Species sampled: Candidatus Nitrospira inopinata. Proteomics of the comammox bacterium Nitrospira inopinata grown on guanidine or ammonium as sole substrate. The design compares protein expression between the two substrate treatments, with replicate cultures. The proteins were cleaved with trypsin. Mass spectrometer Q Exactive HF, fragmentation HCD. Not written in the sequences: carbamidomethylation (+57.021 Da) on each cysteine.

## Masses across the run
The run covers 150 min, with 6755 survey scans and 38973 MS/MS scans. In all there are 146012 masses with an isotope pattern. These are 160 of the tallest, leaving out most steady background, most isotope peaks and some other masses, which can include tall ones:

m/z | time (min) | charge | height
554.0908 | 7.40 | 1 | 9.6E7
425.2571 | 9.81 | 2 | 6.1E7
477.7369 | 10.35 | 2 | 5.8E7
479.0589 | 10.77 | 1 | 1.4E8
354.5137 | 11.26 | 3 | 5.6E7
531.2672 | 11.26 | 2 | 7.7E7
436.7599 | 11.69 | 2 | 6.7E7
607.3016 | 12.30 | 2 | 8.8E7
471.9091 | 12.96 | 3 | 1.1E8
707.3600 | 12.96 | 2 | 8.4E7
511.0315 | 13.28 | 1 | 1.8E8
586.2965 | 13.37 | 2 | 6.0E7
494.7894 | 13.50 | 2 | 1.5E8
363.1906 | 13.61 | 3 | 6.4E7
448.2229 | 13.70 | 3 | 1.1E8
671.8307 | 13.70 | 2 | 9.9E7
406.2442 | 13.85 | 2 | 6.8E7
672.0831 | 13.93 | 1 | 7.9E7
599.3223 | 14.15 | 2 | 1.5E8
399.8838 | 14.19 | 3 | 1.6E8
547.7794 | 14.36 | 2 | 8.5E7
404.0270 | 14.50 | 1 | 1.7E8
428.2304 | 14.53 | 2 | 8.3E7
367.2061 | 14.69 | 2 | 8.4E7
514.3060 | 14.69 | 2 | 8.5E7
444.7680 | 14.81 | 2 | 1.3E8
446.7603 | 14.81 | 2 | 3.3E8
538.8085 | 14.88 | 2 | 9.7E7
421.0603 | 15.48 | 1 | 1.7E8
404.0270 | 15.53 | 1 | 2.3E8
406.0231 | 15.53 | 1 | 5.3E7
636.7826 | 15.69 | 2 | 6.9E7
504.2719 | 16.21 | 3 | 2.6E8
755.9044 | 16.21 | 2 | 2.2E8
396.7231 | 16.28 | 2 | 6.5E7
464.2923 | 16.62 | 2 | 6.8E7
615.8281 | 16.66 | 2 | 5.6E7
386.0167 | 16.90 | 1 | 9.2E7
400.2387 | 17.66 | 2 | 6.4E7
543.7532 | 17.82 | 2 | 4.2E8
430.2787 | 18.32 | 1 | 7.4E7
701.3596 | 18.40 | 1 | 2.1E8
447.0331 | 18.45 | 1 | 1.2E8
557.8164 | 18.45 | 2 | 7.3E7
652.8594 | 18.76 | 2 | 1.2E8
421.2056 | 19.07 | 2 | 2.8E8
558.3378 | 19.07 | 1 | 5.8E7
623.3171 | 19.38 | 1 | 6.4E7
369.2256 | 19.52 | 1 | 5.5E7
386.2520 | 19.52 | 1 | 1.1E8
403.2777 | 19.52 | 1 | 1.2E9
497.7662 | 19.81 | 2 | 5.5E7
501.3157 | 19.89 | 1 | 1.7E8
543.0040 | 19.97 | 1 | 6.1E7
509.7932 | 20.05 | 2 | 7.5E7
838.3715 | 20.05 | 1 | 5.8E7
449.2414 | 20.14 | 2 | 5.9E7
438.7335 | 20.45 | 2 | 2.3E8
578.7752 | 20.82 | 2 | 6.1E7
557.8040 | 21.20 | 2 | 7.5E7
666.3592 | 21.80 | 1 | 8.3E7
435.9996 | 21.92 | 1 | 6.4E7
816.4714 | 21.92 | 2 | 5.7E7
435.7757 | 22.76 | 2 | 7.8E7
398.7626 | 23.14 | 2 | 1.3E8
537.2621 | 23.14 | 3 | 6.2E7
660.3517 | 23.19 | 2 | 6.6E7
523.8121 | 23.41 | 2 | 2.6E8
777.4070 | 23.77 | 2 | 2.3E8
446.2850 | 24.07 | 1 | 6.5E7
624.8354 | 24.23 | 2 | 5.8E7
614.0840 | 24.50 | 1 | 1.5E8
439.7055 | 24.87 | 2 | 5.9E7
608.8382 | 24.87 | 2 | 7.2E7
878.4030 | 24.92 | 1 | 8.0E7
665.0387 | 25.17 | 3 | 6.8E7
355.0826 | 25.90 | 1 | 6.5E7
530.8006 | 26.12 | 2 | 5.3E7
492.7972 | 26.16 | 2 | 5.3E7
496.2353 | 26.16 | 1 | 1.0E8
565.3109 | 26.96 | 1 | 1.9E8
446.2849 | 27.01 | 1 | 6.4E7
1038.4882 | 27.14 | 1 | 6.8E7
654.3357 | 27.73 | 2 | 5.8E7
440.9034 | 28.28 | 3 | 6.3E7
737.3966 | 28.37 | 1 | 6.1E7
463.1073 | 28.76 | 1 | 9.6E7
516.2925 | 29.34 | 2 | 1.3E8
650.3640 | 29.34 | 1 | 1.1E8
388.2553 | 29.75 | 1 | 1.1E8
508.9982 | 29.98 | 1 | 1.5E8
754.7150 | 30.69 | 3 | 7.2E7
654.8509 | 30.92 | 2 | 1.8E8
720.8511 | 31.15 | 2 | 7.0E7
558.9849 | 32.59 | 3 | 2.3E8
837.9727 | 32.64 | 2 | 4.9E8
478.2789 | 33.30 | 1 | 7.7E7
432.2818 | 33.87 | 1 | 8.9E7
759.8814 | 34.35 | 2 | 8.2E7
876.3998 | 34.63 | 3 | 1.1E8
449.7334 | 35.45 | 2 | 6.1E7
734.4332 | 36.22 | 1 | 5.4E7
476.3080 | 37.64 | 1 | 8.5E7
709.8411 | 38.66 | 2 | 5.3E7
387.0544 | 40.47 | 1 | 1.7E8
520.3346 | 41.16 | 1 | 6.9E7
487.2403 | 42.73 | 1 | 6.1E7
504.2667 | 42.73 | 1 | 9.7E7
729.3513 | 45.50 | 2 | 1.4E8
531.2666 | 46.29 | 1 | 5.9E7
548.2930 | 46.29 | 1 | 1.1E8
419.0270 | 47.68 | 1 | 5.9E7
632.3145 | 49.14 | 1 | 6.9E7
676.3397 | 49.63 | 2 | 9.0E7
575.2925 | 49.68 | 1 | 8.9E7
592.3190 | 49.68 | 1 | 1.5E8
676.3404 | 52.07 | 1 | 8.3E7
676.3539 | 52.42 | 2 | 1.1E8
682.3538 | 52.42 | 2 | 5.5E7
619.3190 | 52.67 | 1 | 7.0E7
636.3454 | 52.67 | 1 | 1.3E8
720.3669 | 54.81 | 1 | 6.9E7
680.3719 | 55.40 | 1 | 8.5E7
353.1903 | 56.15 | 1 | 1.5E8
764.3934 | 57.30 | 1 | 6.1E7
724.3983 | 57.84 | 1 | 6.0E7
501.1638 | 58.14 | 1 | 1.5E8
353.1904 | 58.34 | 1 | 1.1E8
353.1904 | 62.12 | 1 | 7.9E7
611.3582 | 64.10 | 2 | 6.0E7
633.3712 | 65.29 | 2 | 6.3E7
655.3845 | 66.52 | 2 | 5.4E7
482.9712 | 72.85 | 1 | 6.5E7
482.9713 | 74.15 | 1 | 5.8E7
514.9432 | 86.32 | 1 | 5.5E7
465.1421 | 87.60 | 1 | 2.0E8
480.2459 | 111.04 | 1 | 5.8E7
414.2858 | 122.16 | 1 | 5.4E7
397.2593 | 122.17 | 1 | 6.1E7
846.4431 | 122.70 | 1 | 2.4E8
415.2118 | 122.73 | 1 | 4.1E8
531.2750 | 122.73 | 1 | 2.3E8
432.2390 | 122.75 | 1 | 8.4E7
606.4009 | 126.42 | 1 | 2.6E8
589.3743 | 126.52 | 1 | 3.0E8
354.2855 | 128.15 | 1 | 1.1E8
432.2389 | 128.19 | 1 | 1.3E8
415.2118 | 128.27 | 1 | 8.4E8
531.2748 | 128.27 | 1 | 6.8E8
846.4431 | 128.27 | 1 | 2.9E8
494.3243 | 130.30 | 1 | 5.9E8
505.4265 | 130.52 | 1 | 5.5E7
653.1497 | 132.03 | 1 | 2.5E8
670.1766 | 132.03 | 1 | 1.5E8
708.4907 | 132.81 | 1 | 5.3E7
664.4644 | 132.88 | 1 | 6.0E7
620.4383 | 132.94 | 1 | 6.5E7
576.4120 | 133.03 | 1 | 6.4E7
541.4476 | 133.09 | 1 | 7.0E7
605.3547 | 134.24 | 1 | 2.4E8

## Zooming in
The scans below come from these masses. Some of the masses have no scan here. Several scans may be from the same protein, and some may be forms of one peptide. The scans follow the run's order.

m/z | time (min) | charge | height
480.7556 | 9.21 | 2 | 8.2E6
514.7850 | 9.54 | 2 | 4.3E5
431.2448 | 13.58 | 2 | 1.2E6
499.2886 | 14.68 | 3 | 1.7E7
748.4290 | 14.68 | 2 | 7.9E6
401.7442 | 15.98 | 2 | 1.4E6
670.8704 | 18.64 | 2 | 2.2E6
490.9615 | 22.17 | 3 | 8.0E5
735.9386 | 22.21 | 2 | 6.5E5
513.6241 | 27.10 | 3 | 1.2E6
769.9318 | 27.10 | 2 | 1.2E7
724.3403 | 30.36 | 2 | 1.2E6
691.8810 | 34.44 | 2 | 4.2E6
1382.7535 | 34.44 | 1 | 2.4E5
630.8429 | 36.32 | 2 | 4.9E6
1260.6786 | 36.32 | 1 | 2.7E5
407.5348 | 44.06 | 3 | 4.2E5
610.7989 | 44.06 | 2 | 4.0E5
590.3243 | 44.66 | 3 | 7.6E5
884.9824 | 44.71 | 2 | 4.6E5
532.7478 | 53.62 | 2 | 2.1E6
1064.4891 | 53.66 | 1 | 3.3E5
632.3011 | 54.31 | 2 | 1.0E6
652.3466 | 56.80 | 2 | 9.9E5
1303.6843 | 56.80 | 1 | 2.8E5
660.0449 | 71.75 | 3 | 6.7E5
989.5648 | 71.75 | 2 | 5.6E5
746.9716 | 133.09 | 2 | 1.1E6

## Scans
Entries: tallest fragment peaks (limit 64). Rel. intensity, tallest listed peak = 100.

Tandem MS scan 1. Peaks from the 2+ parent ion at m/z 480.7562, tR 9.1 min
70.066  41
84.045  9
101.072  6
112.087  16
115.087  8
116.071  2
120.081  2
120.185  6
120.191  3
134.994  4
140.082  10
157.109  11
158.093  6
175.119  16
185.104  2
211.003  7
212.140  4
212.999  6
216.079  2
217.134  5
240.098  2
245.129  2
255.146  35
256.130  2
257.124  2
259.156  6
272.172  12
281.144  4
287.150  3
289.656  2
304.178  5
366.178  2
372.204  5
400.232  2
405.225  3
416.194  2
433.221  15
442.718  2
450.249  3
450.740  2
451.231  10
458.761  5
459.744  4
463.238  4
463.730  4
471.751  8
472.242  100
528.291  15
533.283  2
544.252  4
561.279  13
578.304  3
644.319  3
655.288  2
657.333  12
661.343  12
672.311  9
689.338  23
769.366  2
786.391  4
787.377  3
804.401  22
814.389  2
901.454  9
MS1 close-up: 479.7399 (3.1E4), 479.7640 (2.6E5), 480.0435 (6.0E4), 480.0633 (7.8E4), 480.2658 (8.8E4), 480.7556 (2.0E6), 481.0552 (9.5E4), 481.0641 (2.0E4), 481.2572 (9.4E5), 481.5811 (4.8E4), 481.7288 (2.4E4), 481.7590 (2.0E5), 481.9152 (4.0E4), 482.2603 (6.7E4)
Fragment annotation:
70.066 → imm. P
84.045 → imm. E-H2O
101.072 → imm. Q
112.087 → imm. R-NH3
120.081 → imm. F
157.109 → y1-H2O
158.093 → y1-NH3
175.119 → y1
255.146 → y2-NH3
257.124 → int QQ
272.172 → y2
281.144 → b4++
287.150 → b2-NH3
304.178 → b2
400.232 → y3
405.225 → a3
416.194 → b3-NH3
433.221 → b3
471.751 → prec-H2O++
472.242 → prec-NH3++
528.291 → y4
533.283 → a4
544.252 → b4-NH3
561.279 → b4
657.333 → y5
661.343 → a5
672.311 → b5-NH3
689.338 → b5
769.366 → b6-NH3
786.391 → b6
787.377 → y6-NH3
804.401 → y6
Proposed sequence: RFEQQPR 99%
From: Protease DegQ (degQ, A0A0S4KXK0, Candidatus Nitrospira)

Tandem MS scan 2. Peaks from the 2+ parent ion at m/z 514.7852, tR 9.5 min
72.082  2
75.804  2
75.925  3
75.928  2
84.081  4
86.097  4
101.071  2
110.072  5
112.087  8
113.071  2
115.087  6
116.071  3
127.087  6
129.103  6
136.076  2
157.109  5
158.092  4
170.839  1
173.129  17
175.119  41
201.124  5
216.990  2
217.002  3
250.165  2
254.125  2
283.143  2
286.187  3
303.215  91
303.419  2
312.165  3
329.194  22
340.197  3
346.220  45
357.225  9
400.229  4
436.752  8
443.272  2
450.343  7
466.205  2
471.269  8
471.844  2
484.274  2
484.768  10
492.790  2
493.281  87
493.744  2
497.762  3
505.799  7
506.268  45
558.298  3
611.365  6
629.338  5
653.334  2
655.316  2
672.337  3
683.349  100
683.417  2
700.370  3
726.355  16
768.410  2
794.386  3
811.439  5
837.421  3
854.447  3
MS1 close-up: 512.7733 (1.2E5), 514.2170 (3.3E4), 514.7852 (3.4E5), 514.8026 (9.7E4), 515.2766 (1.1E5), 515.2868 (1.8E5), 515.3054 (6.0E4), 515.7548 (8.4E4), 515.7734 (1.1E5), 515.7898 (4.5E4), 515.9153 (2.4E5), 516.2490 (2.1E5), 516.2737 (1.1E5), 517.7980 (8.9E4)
Fragment annotation:
86.097 → imm. L/I
112.087 → imm. R-NH3
157.109 → y1-H2O
158.092 → y1-NH3
173.129 → a2
175.119 → y1
201.124 → b2
329.194 → y2-NH3
340.197 → b3-NH3
346.220 → y2
357.225 → b3
443.272 → a4
471.269 → b4
506.268 → prec-NH3++
558.298 → y4
655.316 → y5-NH3
672.337 → y5
683.349 → b6
837.421 → b7-NH3
854.447 → b7
Proposed sequence: SLRNPDK[Carbamyl]R 90%
From: ATP citrate lyase, alpha subunit (aclA, A0A0S4KLD0, Candidatus Nitrospira)

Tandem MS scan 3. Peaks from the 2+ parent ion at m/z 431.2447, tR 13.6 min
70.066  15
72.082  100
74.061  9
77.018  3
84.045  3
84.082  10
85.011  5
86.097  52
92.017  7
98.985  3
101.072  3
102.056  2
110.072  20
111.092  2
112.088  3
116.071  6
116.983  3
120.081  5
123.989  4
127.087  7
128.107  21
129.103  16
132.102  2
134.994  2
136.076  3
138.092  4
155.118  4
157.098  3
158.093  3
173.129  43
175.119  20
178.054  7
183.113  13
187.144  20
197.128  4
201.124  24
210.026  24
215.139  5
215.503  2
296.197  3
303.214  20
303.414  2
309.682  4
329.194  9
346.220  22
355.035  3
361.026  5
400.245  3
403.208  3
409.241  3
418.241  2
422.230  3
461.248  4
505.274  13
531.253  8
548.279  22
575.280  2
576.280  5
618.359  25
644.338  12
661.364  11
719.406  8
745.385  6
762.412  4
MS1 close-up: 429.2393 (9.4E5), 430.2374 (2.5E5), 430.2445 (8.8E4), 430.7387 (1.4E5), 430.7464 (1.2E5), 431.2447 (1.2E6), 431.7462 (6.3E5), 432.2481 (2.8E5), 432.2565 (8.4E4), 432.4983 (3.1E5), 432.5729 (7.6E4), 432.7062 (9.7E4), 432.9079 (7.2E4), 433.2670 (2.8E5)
Fragment annotation:
72.082 → imm. V
74.061 → imm. T
86.097 → imm. L/I
112.088 → imm. R-NH3
158.093 → y1-NH3
173.129 → a2
175.119 → y1
183.113 → b2-H2O
187.144 → int TL-CO
197.128 → int TL-H2O
201.124 → b2
215.139 → int TL
296.197 → b3-H2O
329.194 → y2-NH3
346.220 → y2
461.248 → y3
531.253 → y4-NH3
548.279 → y4
644.338 → y5-NH3
661.364 → y5
745.385 → y6-NH3
762.412 → y6
Proposed sequence: VTLSDK[Carbamyl]R 90%
From: Protease DegQ (degQ, A0A0S4KXK0, Candidatus Nitrospira)

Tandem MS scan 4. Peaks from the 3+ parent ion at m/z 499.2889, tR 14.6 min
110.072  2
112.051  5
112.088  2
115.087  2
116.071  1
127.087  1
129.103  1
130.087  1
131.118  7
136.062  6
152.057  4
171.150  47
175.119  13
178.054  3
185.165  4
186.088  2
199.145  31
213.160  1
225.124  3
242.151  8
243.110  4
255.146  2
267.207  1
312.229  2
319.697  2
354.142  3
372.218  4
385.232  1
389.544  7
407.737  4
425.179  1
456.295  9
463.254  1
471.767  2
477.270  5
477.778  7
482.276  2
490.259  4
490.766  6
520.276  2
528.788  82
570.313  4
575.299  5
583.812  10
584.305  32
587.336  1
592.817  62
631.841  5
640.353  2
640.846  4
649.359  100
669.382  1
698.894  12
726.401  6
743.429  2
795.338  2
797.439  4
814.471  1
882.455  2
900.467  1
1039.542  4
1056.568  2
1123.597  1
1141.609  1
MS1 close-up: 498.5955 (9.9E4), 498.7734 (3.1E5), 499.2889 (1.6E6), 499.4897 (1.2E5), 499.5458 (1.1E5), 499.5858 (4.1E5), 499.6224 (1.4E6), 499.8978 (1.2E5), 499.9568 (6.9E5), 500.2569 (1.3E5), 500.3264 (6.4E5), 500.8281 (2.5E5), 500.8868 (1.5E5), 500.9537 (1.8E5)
Fragment annotation:
112.088 → imm. R-NH3
171.150 → a2
175.119 → y1
185.165 → int VI-CO
186.088 → int QG
199.145 → b2
213.160 → int VI
242.151 → int IQ
243.110 → int QGG
312.229 → b3
372.218 → y7++
385.232 → y3-NH3
407.737 → y8++
463.254 → y9-NH3++
471.767 → y9++
520.276 → y11-NH3++
528.788 → y11++
570.313 → y5-NH3
584.305 → y12-NH3++
587.336 → y5
592.817 → y12++
640.846 → y13-NH3++
649.359 → y13++
669.382 → y6-NH3
698.894 → y14++
726.401 → y7-NH3
743.429 → y7
797.439 → y8-NH3
814.471 → y8
1039.542 → y11-NH3
1056.568 → y11
Proposed sequence: VVIQGGQAGVNAARR 99%
From: ATP citrate lyase, alpha subunit (aclA, A0A0S4KLD0, Candidatus Nitrospira)

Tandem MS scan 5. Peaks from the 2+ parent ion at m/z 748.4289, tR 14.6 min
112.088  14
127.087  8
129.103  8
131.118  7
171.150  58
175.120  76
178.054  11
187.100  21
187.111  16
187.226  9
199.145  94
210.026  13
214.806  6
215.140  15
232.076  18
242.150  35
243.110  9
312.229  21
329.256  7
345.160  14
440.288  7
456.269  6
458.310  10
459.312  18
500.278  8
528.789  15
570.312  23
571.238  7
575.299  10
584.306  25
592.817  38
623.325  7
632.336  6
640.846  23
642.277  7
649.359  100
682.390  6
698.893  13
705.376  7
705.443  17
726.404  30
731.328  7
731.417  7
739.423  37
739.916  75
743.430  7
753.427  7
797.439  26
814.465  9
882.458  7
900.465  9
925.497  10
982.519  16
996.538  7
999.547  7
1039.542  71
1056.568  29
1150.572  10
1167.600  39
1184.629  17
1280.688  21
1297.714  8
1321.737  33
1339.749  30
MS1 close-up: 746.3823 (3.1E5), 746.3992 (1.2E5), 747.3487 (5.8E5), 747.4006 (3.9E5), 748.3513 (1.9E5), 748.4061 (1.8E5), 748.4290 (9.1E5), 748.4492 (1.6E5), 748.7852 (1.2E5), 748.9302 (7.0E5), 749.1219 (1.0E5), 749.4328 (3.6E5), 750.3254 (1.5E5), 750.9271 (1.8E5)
The same neutral mass as scan 4, at another charge and at about the same time. Shared peaks include that scan's y1, y7, y8, y11, y11++, y12++, y13++ and y14++.
Fragment annotation:
112.088 → imm. R-NH3
171.150 → a2
175.120 → y1
199.145 → b2
242.150 → int IQ
243.110 → int QGG
312.229 → b3
440.288 → b4
456.269 → y4-NH3
500.278 → y10++
528.789 → y11++
570.312 → y5-NH3
584.306 → y12-NH3++
592.817 → y12++
640.846 → y13-NH3++
649.359 → y13++
682.390 → b7
698.893 → y14++
726.404 → y7-NH3
739.423 → prec-H2O++
739.916 → prec-NH3++
743.430 → y7
753.427 → b8
797.439 → y8-NH3
814.465 → y8
925.497 → y9-NH3
982.519 → y10-NH3
999.547 → y10
1039.542 → y11-NH3
1056.568 → y11
1167.600 → y12-NH3
1184.629 → y12
1280.688 → y13-NH3
1297.714 → y13
1321.737 → b14
Proposed sequence: VVIQGGQAGVNAARR 99%
From: ATP citrate lyase, alpha subunit (aclA, A0A0S4KLD0, Candidatus Nitrospira)

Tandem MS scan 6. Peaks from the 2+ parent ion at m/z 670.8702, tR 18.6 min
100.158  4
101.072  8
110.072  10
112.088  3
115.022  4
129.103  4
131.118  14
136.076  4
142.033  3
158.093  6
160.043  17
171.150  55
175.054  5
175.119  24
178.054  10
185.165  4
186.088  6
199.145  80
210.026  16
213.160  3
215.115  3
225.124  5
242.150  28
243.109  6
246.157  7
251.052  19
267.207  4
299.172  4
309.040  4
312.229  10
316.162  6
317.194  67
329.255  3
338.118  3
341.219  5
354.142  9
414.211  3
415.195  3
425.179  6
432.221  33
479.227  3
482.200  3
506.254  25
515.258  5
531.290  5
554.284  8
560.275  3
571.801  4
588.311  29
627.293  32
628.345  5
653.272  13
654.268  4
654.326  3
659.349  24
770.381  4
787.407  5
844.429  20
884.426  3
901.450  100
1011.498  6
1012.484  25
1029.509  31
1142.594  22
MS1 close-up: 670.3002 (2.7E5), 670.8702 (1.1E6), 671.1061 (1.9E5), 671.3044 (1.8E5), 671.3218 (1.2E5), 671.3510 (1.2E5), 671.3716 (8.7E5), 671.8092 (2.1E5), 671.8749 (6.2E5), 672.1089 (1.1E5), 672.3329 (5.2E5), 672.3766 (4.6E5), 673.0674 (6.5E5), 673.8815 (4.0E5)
Relative to scan 5, this peptide measures about 155.12 Da lighter. Recurring here: that scan's b2, b3 and y1. Shifted by that mass: that scan's y7 to 588.311 (y6 here), y8 to 659.349 (y7 here), y10 to 844.429 (y9 here), y11 to 901.450 (y10 here), y12 to 1029.509 (y11 here).
Fragment annotation:
101.072 → imm. Q
112.088 → imm. R-NH3
158.093 → y1-NH3
171.150 → a2
175.119 → y1
185.165 → int VI-CO
186.088 → int QG
199.145 → b2
213.160 → int VI
242.150 → int IQ
243.109 → int QGG
246.157 → y2
299.172 → int IQG
312.229 → b3
317.194 → y3
341.219 → int VIQ
414.211 → y4-H2O
415.195 → y4-NH3
432.221 → y4
515.258 → y11++
531.290 → y5
571.801 → y12++
588.311 → y6
659.349 → y7
770.381 → y8-NH3
787.407 → y8
844.429 → y9
884.426 → y10-NH3
901.450 → y10
1012.484 → y11-NH3
1029.509 → y11
1142.594 → y12
Proposed sequence: VVIQGGQAGVN[Deamidated]AAR 99%
From: ATP citrate lyase, alpha subunit (aclA, A0A0S4KLD0, Candidatus Nitrospira)

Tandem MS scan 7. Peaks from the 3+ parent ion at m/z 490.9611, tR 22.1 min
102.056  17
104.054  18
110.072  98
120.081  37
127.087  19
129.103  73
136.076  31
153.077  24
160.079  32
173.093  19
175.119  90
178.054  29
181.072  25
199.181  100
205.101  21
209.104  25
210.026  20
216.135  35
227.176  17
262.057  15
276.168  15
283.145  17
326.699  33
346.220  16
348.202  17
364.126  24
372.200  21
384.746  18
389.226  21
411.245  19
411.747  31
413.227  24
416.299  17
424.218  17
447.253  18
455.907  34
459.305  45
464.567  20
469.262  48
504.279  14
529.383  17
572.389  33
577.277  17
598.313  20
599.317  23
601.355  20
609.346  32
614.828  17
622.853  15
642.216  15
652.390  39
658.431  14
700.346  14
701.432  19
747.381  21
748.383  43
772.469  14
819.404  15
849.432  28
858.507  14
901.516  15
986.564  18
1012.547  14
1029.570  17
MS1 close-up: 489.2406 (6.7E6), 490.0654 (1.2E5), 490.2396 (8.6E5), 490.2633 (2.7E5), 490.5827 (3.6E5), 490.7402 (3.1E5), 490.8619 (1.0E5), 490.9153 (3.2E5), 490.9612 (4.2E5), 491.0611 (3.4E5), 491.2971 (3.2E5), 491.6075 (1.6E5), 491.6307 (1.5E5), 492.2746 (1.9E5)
Fragment annotation:
102.056 → imm. E
175.119 → y1
199.181 → a2
227.176 → b2
346.220 → y2
459.305 → y3
572.389 → y4
622.853 → y10++
701.432 → y5
772.469 → y6
901.516 → y7
1029.570 → y8
Proposed sequence: LISKQEAEIIK[Carbamyl]R 90%
From: ATP citrate lyase, alpha subunit (aclA, A0A0S4KLD0, Candidatus Nitrospira)

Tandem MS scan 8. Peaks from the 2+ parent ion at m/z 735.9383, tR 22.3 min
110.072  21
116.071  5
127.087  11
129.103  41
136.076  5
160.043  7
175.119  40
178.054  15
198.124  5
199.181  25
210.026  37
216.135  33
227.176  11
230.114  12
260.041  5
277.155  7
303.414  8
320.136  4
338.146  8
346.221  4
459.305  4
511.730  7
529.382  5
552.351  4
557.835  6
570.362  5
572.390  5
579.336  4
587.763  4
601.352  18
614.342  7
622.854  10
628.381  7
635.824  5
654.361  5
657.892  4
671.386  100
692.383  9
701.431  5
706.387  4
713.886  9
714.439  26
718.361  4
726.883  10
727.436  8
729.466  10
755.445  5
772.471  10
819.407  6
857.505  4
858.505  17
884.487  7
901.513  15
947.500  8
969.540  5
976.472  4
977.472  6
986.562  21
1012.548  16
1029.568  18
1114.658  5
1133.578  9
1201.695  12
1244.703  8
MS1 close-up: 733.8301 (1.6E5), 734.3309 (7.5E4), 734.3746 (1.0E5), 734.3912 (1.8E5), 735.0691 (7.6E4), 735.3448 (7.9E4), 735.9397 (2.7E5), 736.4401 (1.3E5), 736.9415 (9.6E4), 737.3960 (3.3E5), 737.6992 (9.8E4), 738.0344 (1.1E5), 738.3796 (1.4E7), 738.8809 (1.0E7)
Same neutral mass as scan 7, at another charge and at about the same time. Recurring here: that scan's y2, y3, y4, y5, y6, y7, y8 and y10++.
Fragment annotation:
175.119 → y1
199.181 → a2
227.176 → b2
346.221 → y2
459.305 → y3
552.351 → b5-H2O
570.362 → b5
572.390 → y4
579.336 → y9++
614.342 → y10-NH3++
622.854 → y10++
701.431 → y5
755.445 → y6-NH3
772.471 → y6
884.487 → y7-NH3
901.513 → y7
1029.568 → y8
1244.703 → y10
Proposed sequence: LISKQEAEIIK[Carbamyl]R 90%
From: ATP citrate lyase, alpha subunit (aclA, A0A0S4KLD0, Candidatus Nitrospira)

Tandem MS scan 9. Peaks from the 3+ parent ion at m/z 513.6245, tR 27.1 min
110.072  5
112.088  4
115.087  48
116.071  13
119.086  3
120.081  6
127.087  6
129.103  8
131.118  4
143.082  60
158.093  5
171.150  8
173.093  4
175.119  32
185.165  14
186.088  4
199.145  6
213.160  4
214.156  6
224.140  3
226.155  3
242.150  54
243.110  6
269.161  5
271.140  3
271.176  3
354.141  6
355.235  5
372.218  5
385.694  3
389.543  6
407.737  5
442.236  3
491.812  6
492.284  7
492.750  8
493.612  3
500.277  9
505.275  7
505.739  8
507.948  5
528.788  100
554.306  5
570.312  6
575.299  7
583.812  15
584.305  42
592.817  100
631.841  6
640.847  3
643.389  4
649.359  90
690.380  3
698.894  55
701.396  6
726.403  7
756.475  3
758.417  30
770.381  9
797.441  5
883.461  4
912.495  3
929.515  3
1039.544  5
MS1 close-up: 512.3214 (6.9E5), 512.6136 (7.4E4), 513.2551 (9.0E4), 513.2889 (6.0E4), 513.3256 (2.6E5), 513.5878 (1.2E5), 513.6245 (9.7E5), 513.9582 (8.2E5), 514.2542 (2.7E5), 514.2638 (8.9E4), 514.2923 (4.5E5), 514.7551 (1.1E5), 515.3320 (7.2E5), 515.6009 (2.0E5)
Relative to scan 4, this peptide measures about 43.01 Da heavier. Recurring here: that scan's y1, y7++, y8++, y11++, y12++, y13++ and y14++. Moved by the same mass: scan 4's b2 to 242.150, b3 to 355.235.
Fragment annotation:
112.088 → imm. R-NH3
115.087 → a1
143.082 → b1
158.093 → y1-NH3
175.119 → y1
185.165 → int VI-CO
186.088 → int QG
213.160 → int VI
214.156 → a2
224.140 → b2-H2O
242.150 → b2
243.110 → int QGG
271.140 → int GVN
355.235 → b3
372.218 → y7++
407.737 → y8++
500.277 → y10++
507.948 → prec-NH3+++
528.788 → y11++
570.312 → y5-NH3
584.305 → y12-NH3++
592.817 → y12++
640.847 → y13-NH3++
649.359 → y13++
690.380 → y14-NH3++
698.894 → y14++
726.403 → y7-NH3
797.441 → y8-NH3
1039.544 → y11-NH3
Proposed sequence: [Carbamyl]-VVIQGGQAGVNAARR 85%; something unlisted 15%
From: ATP citrate lyase, alpha subunit (aclA, A0A0S4KLD0, Candidatus Nitrospira)

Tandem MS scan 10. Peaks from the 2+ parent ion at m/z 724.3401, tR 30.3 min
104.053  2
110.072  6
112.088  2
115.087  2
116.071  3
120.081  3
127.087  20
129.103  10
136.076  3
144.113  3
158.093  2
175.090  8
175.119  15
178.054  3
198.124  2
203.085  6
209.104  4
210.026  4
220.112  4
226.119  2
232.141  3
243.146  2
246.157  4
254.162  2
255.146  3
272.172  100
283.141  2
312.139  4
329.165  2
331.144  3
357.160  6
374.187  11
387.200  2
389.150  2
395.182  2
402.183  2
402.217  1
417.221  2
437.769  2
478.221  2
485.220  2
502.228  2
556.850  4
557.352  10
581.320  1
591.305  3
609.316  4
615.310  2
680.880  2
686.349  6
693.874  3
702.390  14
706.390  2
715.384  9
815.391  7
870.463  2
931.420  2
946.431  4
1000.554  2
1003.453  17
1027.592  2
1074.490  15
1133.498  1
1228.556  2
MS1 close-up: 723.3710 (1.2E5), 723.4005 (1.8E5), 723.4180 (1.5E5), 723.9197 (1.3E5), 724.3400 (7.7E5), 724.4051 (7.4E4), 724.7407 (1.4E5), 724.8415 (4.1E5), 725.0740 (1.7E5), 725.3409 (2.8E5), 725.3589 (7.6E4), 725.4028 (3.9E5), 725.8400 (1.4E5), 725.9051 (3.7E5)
Fragment annotation:
104.053 → imm. M
112.088 → imm. R-NH3
158.093 → y1-NH3
175.090 → a2
175.119 → y1
203.085 → b2
243.146 → int K[Carbamyl]A
254.162 → y2-H2O
255.146 → y2-NH3
272.172 → y2
357.160 → b3-NH3
374.187 → b3
387.200 → y3
389.150 → int AGME
485.220 → b5-NH3
502.228 → y4
615.310 → y5
686.349 → y6
815.391 → y7
1003.453 → y9
1074.490 → y10
1228.556 → y11-NH3
Proposed sequence: AMK[Carbamyl]AGMEALDDPR 90%
From: ATP citrate lyase, alpha subunit (aclA, A0A0S4KLD0, Candidatus Nitrospira)

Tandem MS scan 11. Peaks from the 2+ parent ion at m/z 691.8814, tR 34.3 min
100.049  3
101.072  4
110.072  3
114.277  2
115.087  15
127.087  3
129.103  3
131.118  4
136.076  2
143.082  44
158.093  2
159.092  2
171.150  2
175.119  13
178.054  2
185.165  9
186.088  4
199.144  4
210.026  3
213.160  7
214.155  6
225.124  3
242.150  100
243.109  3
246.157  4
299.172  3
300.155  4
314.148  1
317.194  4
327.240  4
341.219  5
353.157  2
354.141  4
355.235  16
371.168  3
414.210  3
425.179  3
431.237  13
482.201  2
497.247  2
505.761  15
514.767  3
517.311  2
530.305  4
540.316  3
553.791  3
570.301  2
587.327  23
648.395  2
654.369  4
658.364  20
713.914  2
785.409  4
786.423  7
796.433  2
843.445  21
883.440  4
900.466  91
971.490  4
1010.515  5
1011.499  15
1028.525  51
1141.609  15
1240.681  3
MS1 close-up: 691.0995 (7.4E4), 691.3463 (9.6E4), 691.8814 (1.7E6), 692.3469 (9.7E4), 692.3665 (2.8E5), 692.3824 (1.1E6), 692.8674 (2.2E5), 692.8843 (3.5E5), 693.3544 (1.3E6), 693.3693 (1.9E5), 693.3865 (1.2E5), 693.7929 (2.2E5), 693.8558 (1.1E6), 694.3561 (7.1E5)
Relative to scan 9, this peptide measures about 156.10 Da lighter. The peaks in common include that scan's b1, b2, b3 and y1. Moved by the same mass, divided by the ion's charge: scan 9's y12++ to 514.767 (y11++ here).
Fragment annotation:
101.072 → imm. Q
115.087 → a1
143.082 → b1
158.093 → y1-NH3
175.119 → y1
185.165 → int VI-CO
186.088 → int QG
213.160 → int VI
214.155 → a2
242.150 → b2
243.109 → int QGG
246.157 → y2
299.172 → int IQG
314.148 → int GGQA
317.194 → y3
327.240 → a3
341.219 → int VIQ
355.235 → b3
371.168 → int QGGQ
414.210 → y4-NH3
431.237 → y4
514.767 → y11++
530.305 → y5
540.316 → b5
570.301 → y6-NH3
587.327 → y6
658.364 → y7
786.423 → y8
796.433 → b8
843.445 → y9
883.440 → y10-NH3
900.466 → y10
1011.499 → y11-NH3
1028.525 → y11
1141.609 → y12
1240.681 → y13
Proposed sequence: [Carbamyl]-VVIQGGQAGVNAAR 85%; something unlisted 15%
From: ATP citrate lyase, alpha subunit (aclA, A0A0S4KLD0, Candidatus Nitrospira)

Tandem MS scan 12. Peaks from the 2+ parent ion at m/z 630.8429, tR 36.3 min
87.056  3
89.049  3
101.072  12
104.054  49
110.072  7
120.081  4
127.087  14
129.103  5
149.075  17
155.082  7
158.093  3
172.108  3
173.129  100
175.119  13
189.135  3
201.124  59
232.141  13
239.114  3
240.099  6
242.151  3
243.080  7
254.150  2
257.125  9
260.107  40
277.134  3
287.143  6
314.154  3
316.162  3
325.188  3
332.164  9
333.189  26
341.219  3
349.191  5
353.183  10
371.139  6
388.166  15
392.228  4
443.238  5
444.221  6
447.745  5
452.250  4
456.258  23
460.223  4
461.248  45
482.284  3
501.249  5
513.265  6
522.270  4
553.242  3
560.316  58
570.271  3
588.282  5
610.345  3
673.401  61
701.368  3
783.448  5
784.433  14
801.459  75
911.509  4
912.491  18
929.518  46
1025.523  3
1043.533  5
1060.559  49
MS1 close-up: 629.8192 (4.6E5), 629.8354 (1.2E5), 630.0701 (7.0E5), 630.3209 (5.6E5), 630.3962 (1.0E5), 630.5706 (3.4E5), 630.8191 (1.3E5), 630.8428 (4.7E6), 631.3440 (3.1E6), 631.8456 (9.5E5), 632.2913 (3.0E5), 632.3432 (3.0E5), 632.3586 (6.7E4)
Fragment annotation:
101.072 → imm. Q
104.054 → imm. M
158.093 → y1-NH3
173.129 → a2
175.119 → y1
201.124 → b2
232.141 → y2
242.151 → int QL
257.125 → int QQ
260.107 → int MQ
314.154 → b3-H2O
316.162 → y3-NH3
332.164 → b3
333.189 → y3
341.219 → int QLV
388.166 → int MQQ
392.228 → y7-H2O++
443.238 → y4-H2O
444.221 → y4-NH3
456.258 → y8-H2O++
460.223 → b4
461.248 → y4
501.249 → int IMQQ
522.270 → y9-NH3++
560.316 → y5
570.271 → b5-H2O
588.282 → b5
673.401 → y6
701.368 → b6
783.448 → y7-H2O
784.433 → y7-NH3
801.459 → y7
911.509 → y8-H2O
912.491 → y8-NH3
929.518 → y8
1043.533 → y9-NH3
1060.559 → y9
Proposed sequence: SIMQQLVQTGR 99%
From: Protease DegQ (degQ, A0A0S4KXK0, Candidatus Nitrospira)

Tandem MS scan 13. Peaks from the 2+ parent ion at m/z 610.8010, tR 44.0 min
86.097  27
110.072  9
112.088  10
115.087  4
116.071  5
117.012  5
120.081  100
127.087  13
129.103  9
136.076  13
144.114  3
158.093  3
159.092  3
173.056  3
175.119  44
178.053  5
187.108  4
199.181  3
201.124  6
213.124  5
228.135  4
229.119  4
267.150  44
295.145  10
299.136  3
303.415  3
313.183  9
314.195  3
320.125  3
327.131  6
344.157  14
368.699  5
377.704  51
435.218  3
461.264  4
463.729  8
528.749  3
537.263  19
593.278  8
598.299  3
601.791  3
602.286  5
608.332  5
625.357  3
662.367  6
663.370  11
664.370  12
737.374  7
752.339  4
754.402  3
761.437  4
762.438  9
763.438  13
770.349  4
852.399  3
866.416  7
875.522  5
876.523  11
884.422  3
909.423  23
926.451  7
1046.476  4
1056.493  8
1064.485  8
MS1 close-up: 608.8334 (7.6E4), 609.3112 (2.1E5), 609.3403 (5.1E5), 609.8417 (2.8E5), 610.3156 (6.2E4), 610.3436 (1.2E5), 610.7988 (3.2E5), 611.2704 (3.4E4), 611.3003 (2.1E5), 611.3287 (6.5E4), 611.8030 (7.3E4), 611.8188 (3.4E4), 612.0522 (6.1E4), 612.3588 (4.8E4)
Fragment annotation:
112.088 → imm. R-NH3
120.081 → imm. F
158.093 → y1-NH3
173.056 → int GD
175.119 → y1
267.150 → a2
295.145 → b2
313.183 → y4++
314.195 → y2-NH3
320.125 → int FGD
368.699 → y5-H2O++
377.704 → y5++
435.218 → y6++
461.264 → y3-NH3
463.729 → y7++
528.749 → y8-NH3++
537.263 → y8++
601.791 → prec-H2O++
602.286 → prec-NH3++
608.332 → y4-NH3
625.357 → y4
737.374 → y5-NH3
754.402 → y5
852.399 → y6-NH3
909.423 → y7-NH3
926.451 → y7
1046.476 → b8
1056.493 → y8-NH3
Proposed sequence: FFGDEFFRR 99%
From: Protease DegQ (degQ, A0A0S4KXK0, Candidatus Nitrospira)

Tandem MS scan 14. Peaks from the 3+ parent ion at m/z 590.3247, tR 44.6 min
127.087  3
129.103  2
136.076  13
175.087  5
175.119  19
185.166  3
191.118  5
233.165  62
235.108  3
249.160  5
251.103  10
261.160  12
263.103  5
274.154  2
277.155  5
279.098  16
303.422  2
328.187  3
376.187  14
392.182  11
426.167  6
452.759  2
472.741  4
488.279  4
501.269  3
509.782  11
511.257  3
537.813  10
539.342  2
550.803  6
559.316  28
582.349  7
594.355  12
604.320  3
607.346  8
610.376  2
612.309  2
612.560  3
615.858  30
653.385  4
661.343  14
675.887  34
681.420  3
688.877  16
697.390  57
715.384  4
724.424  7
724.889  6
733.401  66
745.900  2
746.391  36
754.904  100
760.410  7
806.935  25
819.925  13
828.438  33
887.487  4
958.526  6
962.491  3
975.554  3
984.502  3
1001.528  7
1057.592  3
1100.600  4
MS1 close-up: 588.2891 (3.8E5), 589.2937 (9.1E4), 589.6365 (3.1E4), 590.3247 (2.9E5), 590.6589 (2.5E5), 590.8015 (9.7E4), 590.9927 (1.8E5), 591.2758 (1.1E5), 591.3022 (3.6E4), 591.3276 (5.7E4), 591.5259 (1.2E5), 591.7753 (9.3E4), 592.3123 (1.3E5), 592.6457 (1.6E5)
Fragment annotation:
136.076 → imm. Y
175.119 → y1
233.165 → a2
235.108 → int YA
249.160 → int YL-CO
251.103 → int DY-CO
261.160 → b2
263.103 → int FD
277.155 → int YL
279.098 → int DY
376.187 → b3
392.182 → int DYL
426.167 → int FDY
452.759 → y7++
501.269 → y8-NH3++
509.782 → y8++
550.803 → y9-NH3++
559.316 → y9++
582.349 → y4-NH3
607.346 → y10-NH3++
615.858 → y10++
653.385 → y5-NH3
688.877 → y11-NH3++
697.390 → y11++
724.424 → y6-NH3
733.401 → b6-H2O
745.900 → y12-H2O++
746.391 → y12-NH3++
754.904 → y12++
819.925 → y13-NH3++
828.438 → y13++
887.487 → y7-NH3
1001.528 → y8-NH3
1100.600 → y9-NH3
Proposed sequence: LFDYLVNYAAPK[Carbamyl]RR 90%
From: ATP citrate lyase, alpha subunit (aclA, A0A0S4KLD0, Candidatus Nitrospira)

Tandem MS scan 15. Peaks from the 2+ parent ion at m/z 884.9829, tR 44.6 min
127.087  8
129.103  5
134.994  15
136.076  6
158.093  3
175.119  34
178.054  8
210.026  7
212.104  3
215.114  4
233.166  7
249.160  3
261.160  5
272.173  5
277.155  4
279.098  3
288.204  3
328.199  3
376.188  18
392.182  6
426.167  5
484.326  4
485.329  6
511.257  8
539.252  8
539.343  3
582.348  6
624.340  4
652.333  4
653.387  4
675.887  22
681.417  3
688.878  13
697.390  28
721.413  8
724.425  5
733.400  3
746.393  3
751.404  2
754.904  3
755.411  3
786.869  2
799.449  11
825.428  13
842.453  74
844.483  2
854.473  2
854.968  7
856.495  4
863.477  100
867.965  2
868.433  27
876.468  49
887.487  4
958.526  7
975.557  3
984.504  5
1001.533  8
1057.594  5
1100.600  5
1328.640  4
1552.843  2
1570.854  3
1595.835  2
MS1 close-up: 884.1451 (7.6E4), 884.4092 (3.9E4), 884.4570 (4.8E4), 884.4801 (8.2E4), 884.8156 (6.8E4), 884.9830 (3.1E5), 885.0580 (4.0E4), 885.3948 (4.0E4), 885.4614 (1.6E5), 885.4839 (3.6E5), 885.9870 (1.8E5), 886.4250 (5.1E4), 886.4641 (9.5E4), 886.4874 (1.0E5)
Fragment annotation:
136.076 → imm. Y
158.093 → y1-NH3
175.119 → y1
233.166 → a2
261.160 → b2
376.188 → b3
392.182 → int DYL
426.167 → int FDY
511.257 → a4
539.252 → b4
582.348 → y4-NH3
624.340 → a5
652.333 → b5
653.387 → y5-NH3
688.878 → y11-NH3++
697.390 → y11++
724.425 → y6-NH3
733.400 → b6-H2O
746.393 → y12-NH3++
751.404 → b6
754.904 → y12++
755.411 → y12++ isotope
876.468 → prec-NH3++
887.487 → y7-NH3
1001.533 → y8-NH3
1100.600 → y9-NH3
Proposed sequence: LFDYLVNYAAPK[Carbamyl]RR 35%; something unlisted 65%
From: ATP citrate lyase, alpha subunit (aclA, A0A0S4KLD0, Candidatus Nitrospira), if the peptide is right

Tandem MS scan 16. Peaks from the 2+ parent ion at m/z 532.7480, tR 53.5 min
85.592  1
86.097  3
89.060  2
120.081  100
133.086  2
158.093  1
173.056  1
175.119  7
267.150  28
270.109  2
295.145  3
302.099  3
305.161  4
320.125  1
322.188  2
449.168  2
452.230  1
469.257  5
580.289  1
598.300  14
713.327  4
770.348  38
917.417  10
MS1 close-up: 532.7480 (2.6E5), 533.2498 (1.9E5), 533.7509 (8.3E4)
Compared with scan 13, this peptide measures about 156.11 Da lighter. Shared peaks include scan 13's b2 and y1. Moved by the same mass: scan 13's y4 to 469.257 (y3 here), y5 to 598.300 (y4 here), y7 to 770.348 (y6 here).
Fragment annotation:
120.081 → imm. F
158.093 → y1-NH3
173.056 → int GD
175.119 → y1
267.150 → a2
295.145 → b2
302.099 → int GDE
305.161 → y2-NH3
320.125 → int FGD
322.188 → y2
449.168 → int FGDE
452.230 → y3-NH3
469.257 → y3
580.289 → y4-H2O
598.300 → y4
713.327 → y5
770.348 → y6
917.417 → y7
Proposed sequence: FFGDEFFR 99%
From: Protease DegQ (degQ, A0A0S4KXK0, Candidatus Nitrospira)

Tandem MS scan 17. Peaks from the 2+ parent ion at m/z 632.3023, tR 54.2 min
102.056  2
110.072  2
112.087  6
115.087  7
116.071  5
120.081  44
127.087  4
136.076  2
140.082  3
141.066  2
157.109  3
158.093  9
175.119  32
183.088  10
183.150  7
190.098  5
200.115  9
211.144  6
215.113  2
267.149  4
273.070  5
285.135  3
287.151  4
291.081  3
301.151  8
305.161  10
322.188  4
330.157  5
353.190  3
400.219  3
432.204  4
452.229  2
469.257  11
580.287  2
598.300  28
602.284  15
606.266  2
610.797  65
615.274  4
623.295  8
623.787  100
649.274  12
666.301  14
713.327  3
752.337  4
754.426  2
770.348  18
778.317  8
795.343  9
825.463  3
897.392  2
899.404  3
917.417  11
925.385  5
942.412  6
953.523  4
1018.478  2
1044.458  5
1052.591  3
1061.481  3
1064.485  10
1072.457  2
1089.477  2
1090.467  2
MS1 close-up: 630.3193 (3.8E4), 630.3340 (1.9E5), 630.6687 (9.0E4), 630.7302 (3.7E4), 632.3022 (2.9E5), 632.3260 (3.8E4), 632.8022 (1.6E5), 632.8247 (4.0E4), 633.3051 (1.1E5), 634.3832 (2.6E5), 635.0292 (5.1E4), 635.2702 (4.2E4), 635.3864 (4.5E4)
Relative to scan 16, the neutral mass is about 199.11 Da heavier. The peaks in common include scan 16's y1, y2, y3, y4, y5, y6 and y7.
Fragment annotation:
102.056 → imm. E
112.087 → imm. R-NH3
120.081 → imm. F
157.109 → y1-H2O
158.093 → y1-NH3
175.119 → y1
200.115 → b1
305.161 → y2-NH3
322.188 → y2
330.157 → b2-NH3
452.229 → y3-NH3
469.257 → y3
580.287 → y4-H2O
598.300 → y4
623.295 → prec-H2O++
623.787 → prec-NH3++
649.274 → b5-NH3
666.301 → b5
713.327 → y5
752.337 → y6-H2O
770.348 → y6
778.317 → b6-NH3
795.343 → b6
899.404 → y7-H2O
917.417 → y7
925.385 → b7-NH3
942.412 → b7
1061.481 → a8
1064.485 → y8
1072.457 → b8-NH3
1089.477 → b8
Proposed sequence: [Carbamyl]-RFFGDEFFR 85%; something unlisted 15%
From: Protease DegQ (degQ, A0A0S4KXK0, Candidatus Nitrospira)

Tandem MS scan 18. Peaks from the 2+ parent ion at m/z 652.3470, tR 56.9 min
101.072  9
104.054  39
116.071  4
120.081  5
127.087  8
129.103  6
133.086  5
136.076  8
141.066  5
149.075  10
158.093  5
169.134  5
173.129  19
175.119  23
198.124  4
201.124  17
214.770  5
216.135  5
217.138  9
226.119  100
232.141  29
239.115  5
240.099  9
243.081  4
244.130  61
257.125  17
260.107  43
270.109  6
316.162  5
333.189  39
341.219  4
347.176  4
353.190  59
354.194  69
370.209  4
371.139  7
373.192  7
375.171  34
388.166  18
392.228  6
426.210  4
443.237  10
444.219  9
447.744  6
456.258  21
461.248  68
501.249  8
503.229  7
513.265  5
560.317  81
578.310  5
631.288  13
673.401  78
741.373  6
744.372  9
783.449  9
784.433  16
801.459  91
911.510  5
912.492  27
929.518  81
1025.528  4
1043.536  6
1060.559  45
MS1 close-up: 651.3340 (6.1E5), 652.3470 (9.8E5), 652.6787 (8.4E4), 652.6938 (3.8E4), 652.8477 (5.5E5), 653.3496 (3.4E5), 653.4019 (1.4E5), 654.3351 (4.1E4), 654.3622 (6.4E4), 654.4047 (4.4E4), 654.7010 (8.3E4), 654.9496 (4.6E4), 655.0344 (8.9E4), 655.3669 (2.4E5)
Compared with scan 12, this peptide measures about 43.01 Da heavier. The peaks in common include scan 12's y2, y3, y4, y5, y6, y7, y8 and y9. Shifted by that mass: scan 12's b2 to 244.130, b3 to 375.171, b4 to 503.229, b5 to 631.288, b6 to 744.372.
Fragment annotation:
101.072 → imm. Q
104.054 → imm. M
158.093 → y1-NH3
175.119 → y1
216.135 → a2
226.119 → b2-H2O
232.141 → y2
244.130 → b2
257.125 → int QQ
260.107 → int MQ
316.162 → y3-NH3
333.189 → y3
341.219 → int QLV
347.176 → a3
370.209 → int QQL
373.192 → int IMQ
375.171 → b3
388.166 → int MQQ
392.228 → y7-H2O++
443.237 → y4-H2O
444.219 → y4-NH3
456.258 → y8-H2O++
461.248 → y4
501.249 → int IMQQ
503.229 → b4
560.317 → y5
631.288 → b5
673.401 → y6
744.372 → b6
783.449 → y7-H2O
784.433 → y7-NH3
801.459 → y7
911.510 → y8-H2O
912.492 → y8-NH3
929.518 → y8
1043.536 → y9-NH3
1060.559 → y9
Proposed sequence: [Carbamyl]-SIMQQLVQTGR 90%
From: Protease DegQ (degQ, A0A0S4KXK0, Candidatus Nitrospira)

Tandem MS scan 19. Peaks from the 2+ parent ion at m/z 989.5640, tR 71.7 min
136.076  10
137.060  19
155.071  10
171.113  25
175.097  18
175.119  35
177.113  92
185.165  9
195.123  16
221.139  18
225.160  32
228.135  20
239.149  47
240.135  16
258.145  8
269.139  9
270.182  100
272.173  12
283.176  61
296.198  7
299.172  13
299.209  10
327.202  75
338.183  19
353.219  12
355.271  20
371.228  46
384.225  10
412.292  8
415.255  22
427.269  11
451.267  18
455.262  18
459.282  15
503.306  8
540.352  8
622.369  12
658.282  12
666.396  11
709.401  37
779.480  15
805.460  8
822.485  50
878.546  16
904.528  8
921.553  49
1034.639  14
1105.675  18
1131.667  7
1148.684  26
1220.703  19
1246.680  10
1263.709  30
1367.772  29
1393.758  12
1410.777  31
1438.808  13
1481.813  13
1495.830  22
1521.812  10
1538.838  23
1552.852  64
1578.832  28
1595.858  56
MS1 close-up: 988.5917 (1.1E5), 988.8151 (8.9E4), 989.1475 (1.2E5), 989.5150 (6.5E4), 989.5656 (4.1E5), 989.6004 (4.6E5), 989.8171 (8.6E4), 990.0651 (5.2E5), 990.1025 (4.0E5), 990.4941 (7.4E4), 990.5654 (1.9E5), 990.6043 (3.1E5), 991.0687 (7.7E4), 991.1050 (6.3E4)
Fragment annotation:
136.076 → imm. Y
171.113 → b2
175.119 → y1
228.135 → int NL
270.182 → b3
299.172 → int IGGA
327.202 → int NLV
338.183 → y2
451.267 → y3
622.369 → y4
709.401 → y5
805.460 → y6-NH3
822.485 → y6
904.528 → y7-NH3
921.553 → y7
1034.639 → y8
1148.684 → y9
1246.680 → y10-NH3
1263.709 → y10
1393.758 → y11-NH3
1410.777 → y11
1481.813 → y12
1521.812 → y13-NH3
1538.838 → y13
1578.832 → y14-NH3
1595.858 → y14
Proposed sequence: LGVIGGAFDNLVLSK[Carbamyl]LYR 90%
From: ATP citrate lyase, alpha subunit (aclA, A0A0S4KLD0, Candidatus Nitrospira)

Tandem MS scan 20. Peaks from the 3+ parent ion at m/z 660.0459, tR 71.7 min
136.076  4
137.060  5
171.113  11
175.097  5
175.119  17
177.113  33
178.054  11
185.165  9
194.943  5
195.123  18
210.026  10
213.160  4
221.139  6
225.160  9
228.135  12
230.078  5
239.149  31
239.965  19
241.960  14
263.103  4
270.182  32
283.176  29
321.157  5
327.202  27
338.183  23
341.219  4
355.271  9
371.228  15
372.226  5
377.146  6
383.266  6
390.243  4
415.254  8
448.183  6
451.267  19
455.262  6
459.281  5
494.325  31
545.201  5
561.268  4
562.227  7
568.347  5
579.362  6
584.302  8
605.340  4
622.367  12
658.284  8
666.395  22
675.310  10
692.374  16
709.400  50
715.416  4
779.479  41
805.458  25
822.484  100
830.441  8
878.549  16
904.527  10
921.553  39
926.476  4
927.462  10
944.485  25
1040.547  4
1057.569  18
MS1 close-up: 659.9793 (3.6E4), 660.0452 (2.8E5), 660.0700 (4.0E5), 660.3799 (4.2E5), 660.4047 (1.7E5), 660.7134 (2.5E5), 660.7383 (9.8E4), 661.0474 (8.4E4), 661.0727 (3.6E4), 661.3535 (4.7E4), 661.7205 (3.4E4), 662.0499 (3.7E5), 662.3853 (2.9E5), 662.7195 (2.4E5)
Same neutral mass as scan 19, in a different charge state and at about the same time. The peaks in common include that scan's b3, y1, y2, y3, y4, y5, y6 and y7.
Fragment annotation:
136.076 → imm. Y
171.113 → b2
175.119 → y1
185.165 → int VI-CO
213.160 → int VI
228.135 → int NL
230.078 → int DN
263.103 → int FD
270.182 → b3
321.157 → y2-NH3
327.202 → int NLV
338.183 → y2
355.271 → a4
372.226 → int LSK[Carbamyl]
377.146 → int FDN
383.266 → b4
448.183 → int AFDN
451.267 → y3
568.347 → b7
605.340 → y4-NH3
622.367 → y4
692.374 → y5-NH3
709.400 → y5
715.416 → b8
805.458 → y6-NH3
822.484 → y6
830.441 → b9
904.527 → y7-NH3
921.553 → y7
926.476 → b10-H2O
927.462 → b10-NH3
944.485 → b10
1040.547 → b11-NH3
1057.569 → b11
Proposed sequence: LGVIGGAFDNLVLSK[Carbamyl]LYR 90%
From: ATP citrate lyase, alpha subunit (aclA, A0A0S4KLD0, Candidatus Nitrospira)

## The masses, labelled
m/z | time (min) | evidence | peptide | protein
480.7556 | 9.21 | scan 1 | RFEQQPR | degQ
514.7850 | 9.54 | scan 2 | SLRNPDK[Carbamyl]R | aclA
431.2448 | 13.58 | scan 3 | VTLSDK[Carbamyl]R | degQ
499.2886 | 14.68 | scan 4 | VVIQGGQAGVNAARR | aclA
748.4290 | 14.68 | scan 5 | VVIQGGQAGVNAARR | aclA
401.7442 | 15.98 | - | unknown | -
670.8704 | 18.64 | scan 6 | VVIQGGQAGVN[Deamidated]AAR | aclA
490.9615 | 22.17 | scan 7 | LISKQEAEIIK[Carbamyl]R | aclA
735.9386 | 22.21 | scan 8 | LISKQEAEIIK[Carbamyl]R | aclA
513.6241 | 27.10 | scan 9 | [Carbamyl]-VVIQGGQAGVNAARR | aclA
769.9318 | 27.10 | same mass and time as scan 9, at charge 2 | [Carbamyl]-VVIQGGQAGVNAARR | aclA
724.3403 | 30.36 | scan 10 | AMK[Carbamyl]AGMEALDDPR | aclA
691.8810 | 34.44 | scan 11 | [Carbamyl]-VVIQGGQAGVNAAR | aclA
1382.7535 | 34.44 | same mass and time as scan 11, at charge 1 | [Carbamyl]-VVIQGGQAGVNAAR | aclA
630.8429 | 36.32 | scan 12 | SIMQQLVQTGR | degQ
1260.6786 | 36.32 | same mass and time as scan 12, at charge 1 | SIMQQLVQTGR | degQ
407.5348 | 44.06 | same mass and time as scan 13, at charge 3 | FFGDEFFRR | degQ
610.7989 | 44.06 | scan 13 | FFGDEFFRR | degQ
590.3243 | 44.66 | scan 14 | LFDYLVNYAAPK[Carbamyl]RR | aclA
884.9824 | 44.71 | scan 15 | LFDYLVNYAAPK[Carbamyl]RR (only a guess) | aclA, if the peptide is right
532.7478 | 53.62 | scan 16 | FFGDEFFR | degQ
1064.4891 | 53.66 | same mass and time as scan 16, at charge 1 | FFGDEFFR | degQ
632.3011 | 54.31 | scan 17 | [Carbamyl]-RFFGDEFFR | degQ
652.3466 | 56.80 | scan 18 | [Carbamyl]-SIMQQLVQTGR | degQ
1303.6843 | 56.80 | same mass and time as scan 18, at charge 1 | [Carbamyl]-SIMQQLVQTGR | degQ
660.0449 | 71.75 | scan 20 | LGVIGGAFDNLVLSK[Carbamyl]LYR | aclA
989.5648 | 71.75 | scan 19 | LGVIGGAFDNLVLSK[Carbamyl]LYR | aclA
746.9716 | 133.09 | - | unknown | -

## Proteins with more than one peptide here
- Scans 1, 3, 12, 13, 16, 17 and 18: 6 peptides of Protease DegQ (degQ, A0A0S4KXK0, Candidatus Nitrospira). These scans cover residues 112-127, 161-167 and 293-303 of its 514 residues.
- Scans 2, 4, 5, 6, 7, 8, 9, 10, 11, 14, 19 and 20: 7 peptides of ATP citrate lyase, alpha subunit (aclA, A0A0S4KLD0, Candidatus Nitrospira). These scans cover residues 11-25, 91-103, 149-166, 396-407, 494-501 and 587-600 of its 606 residues. Scan 15 may belong here too.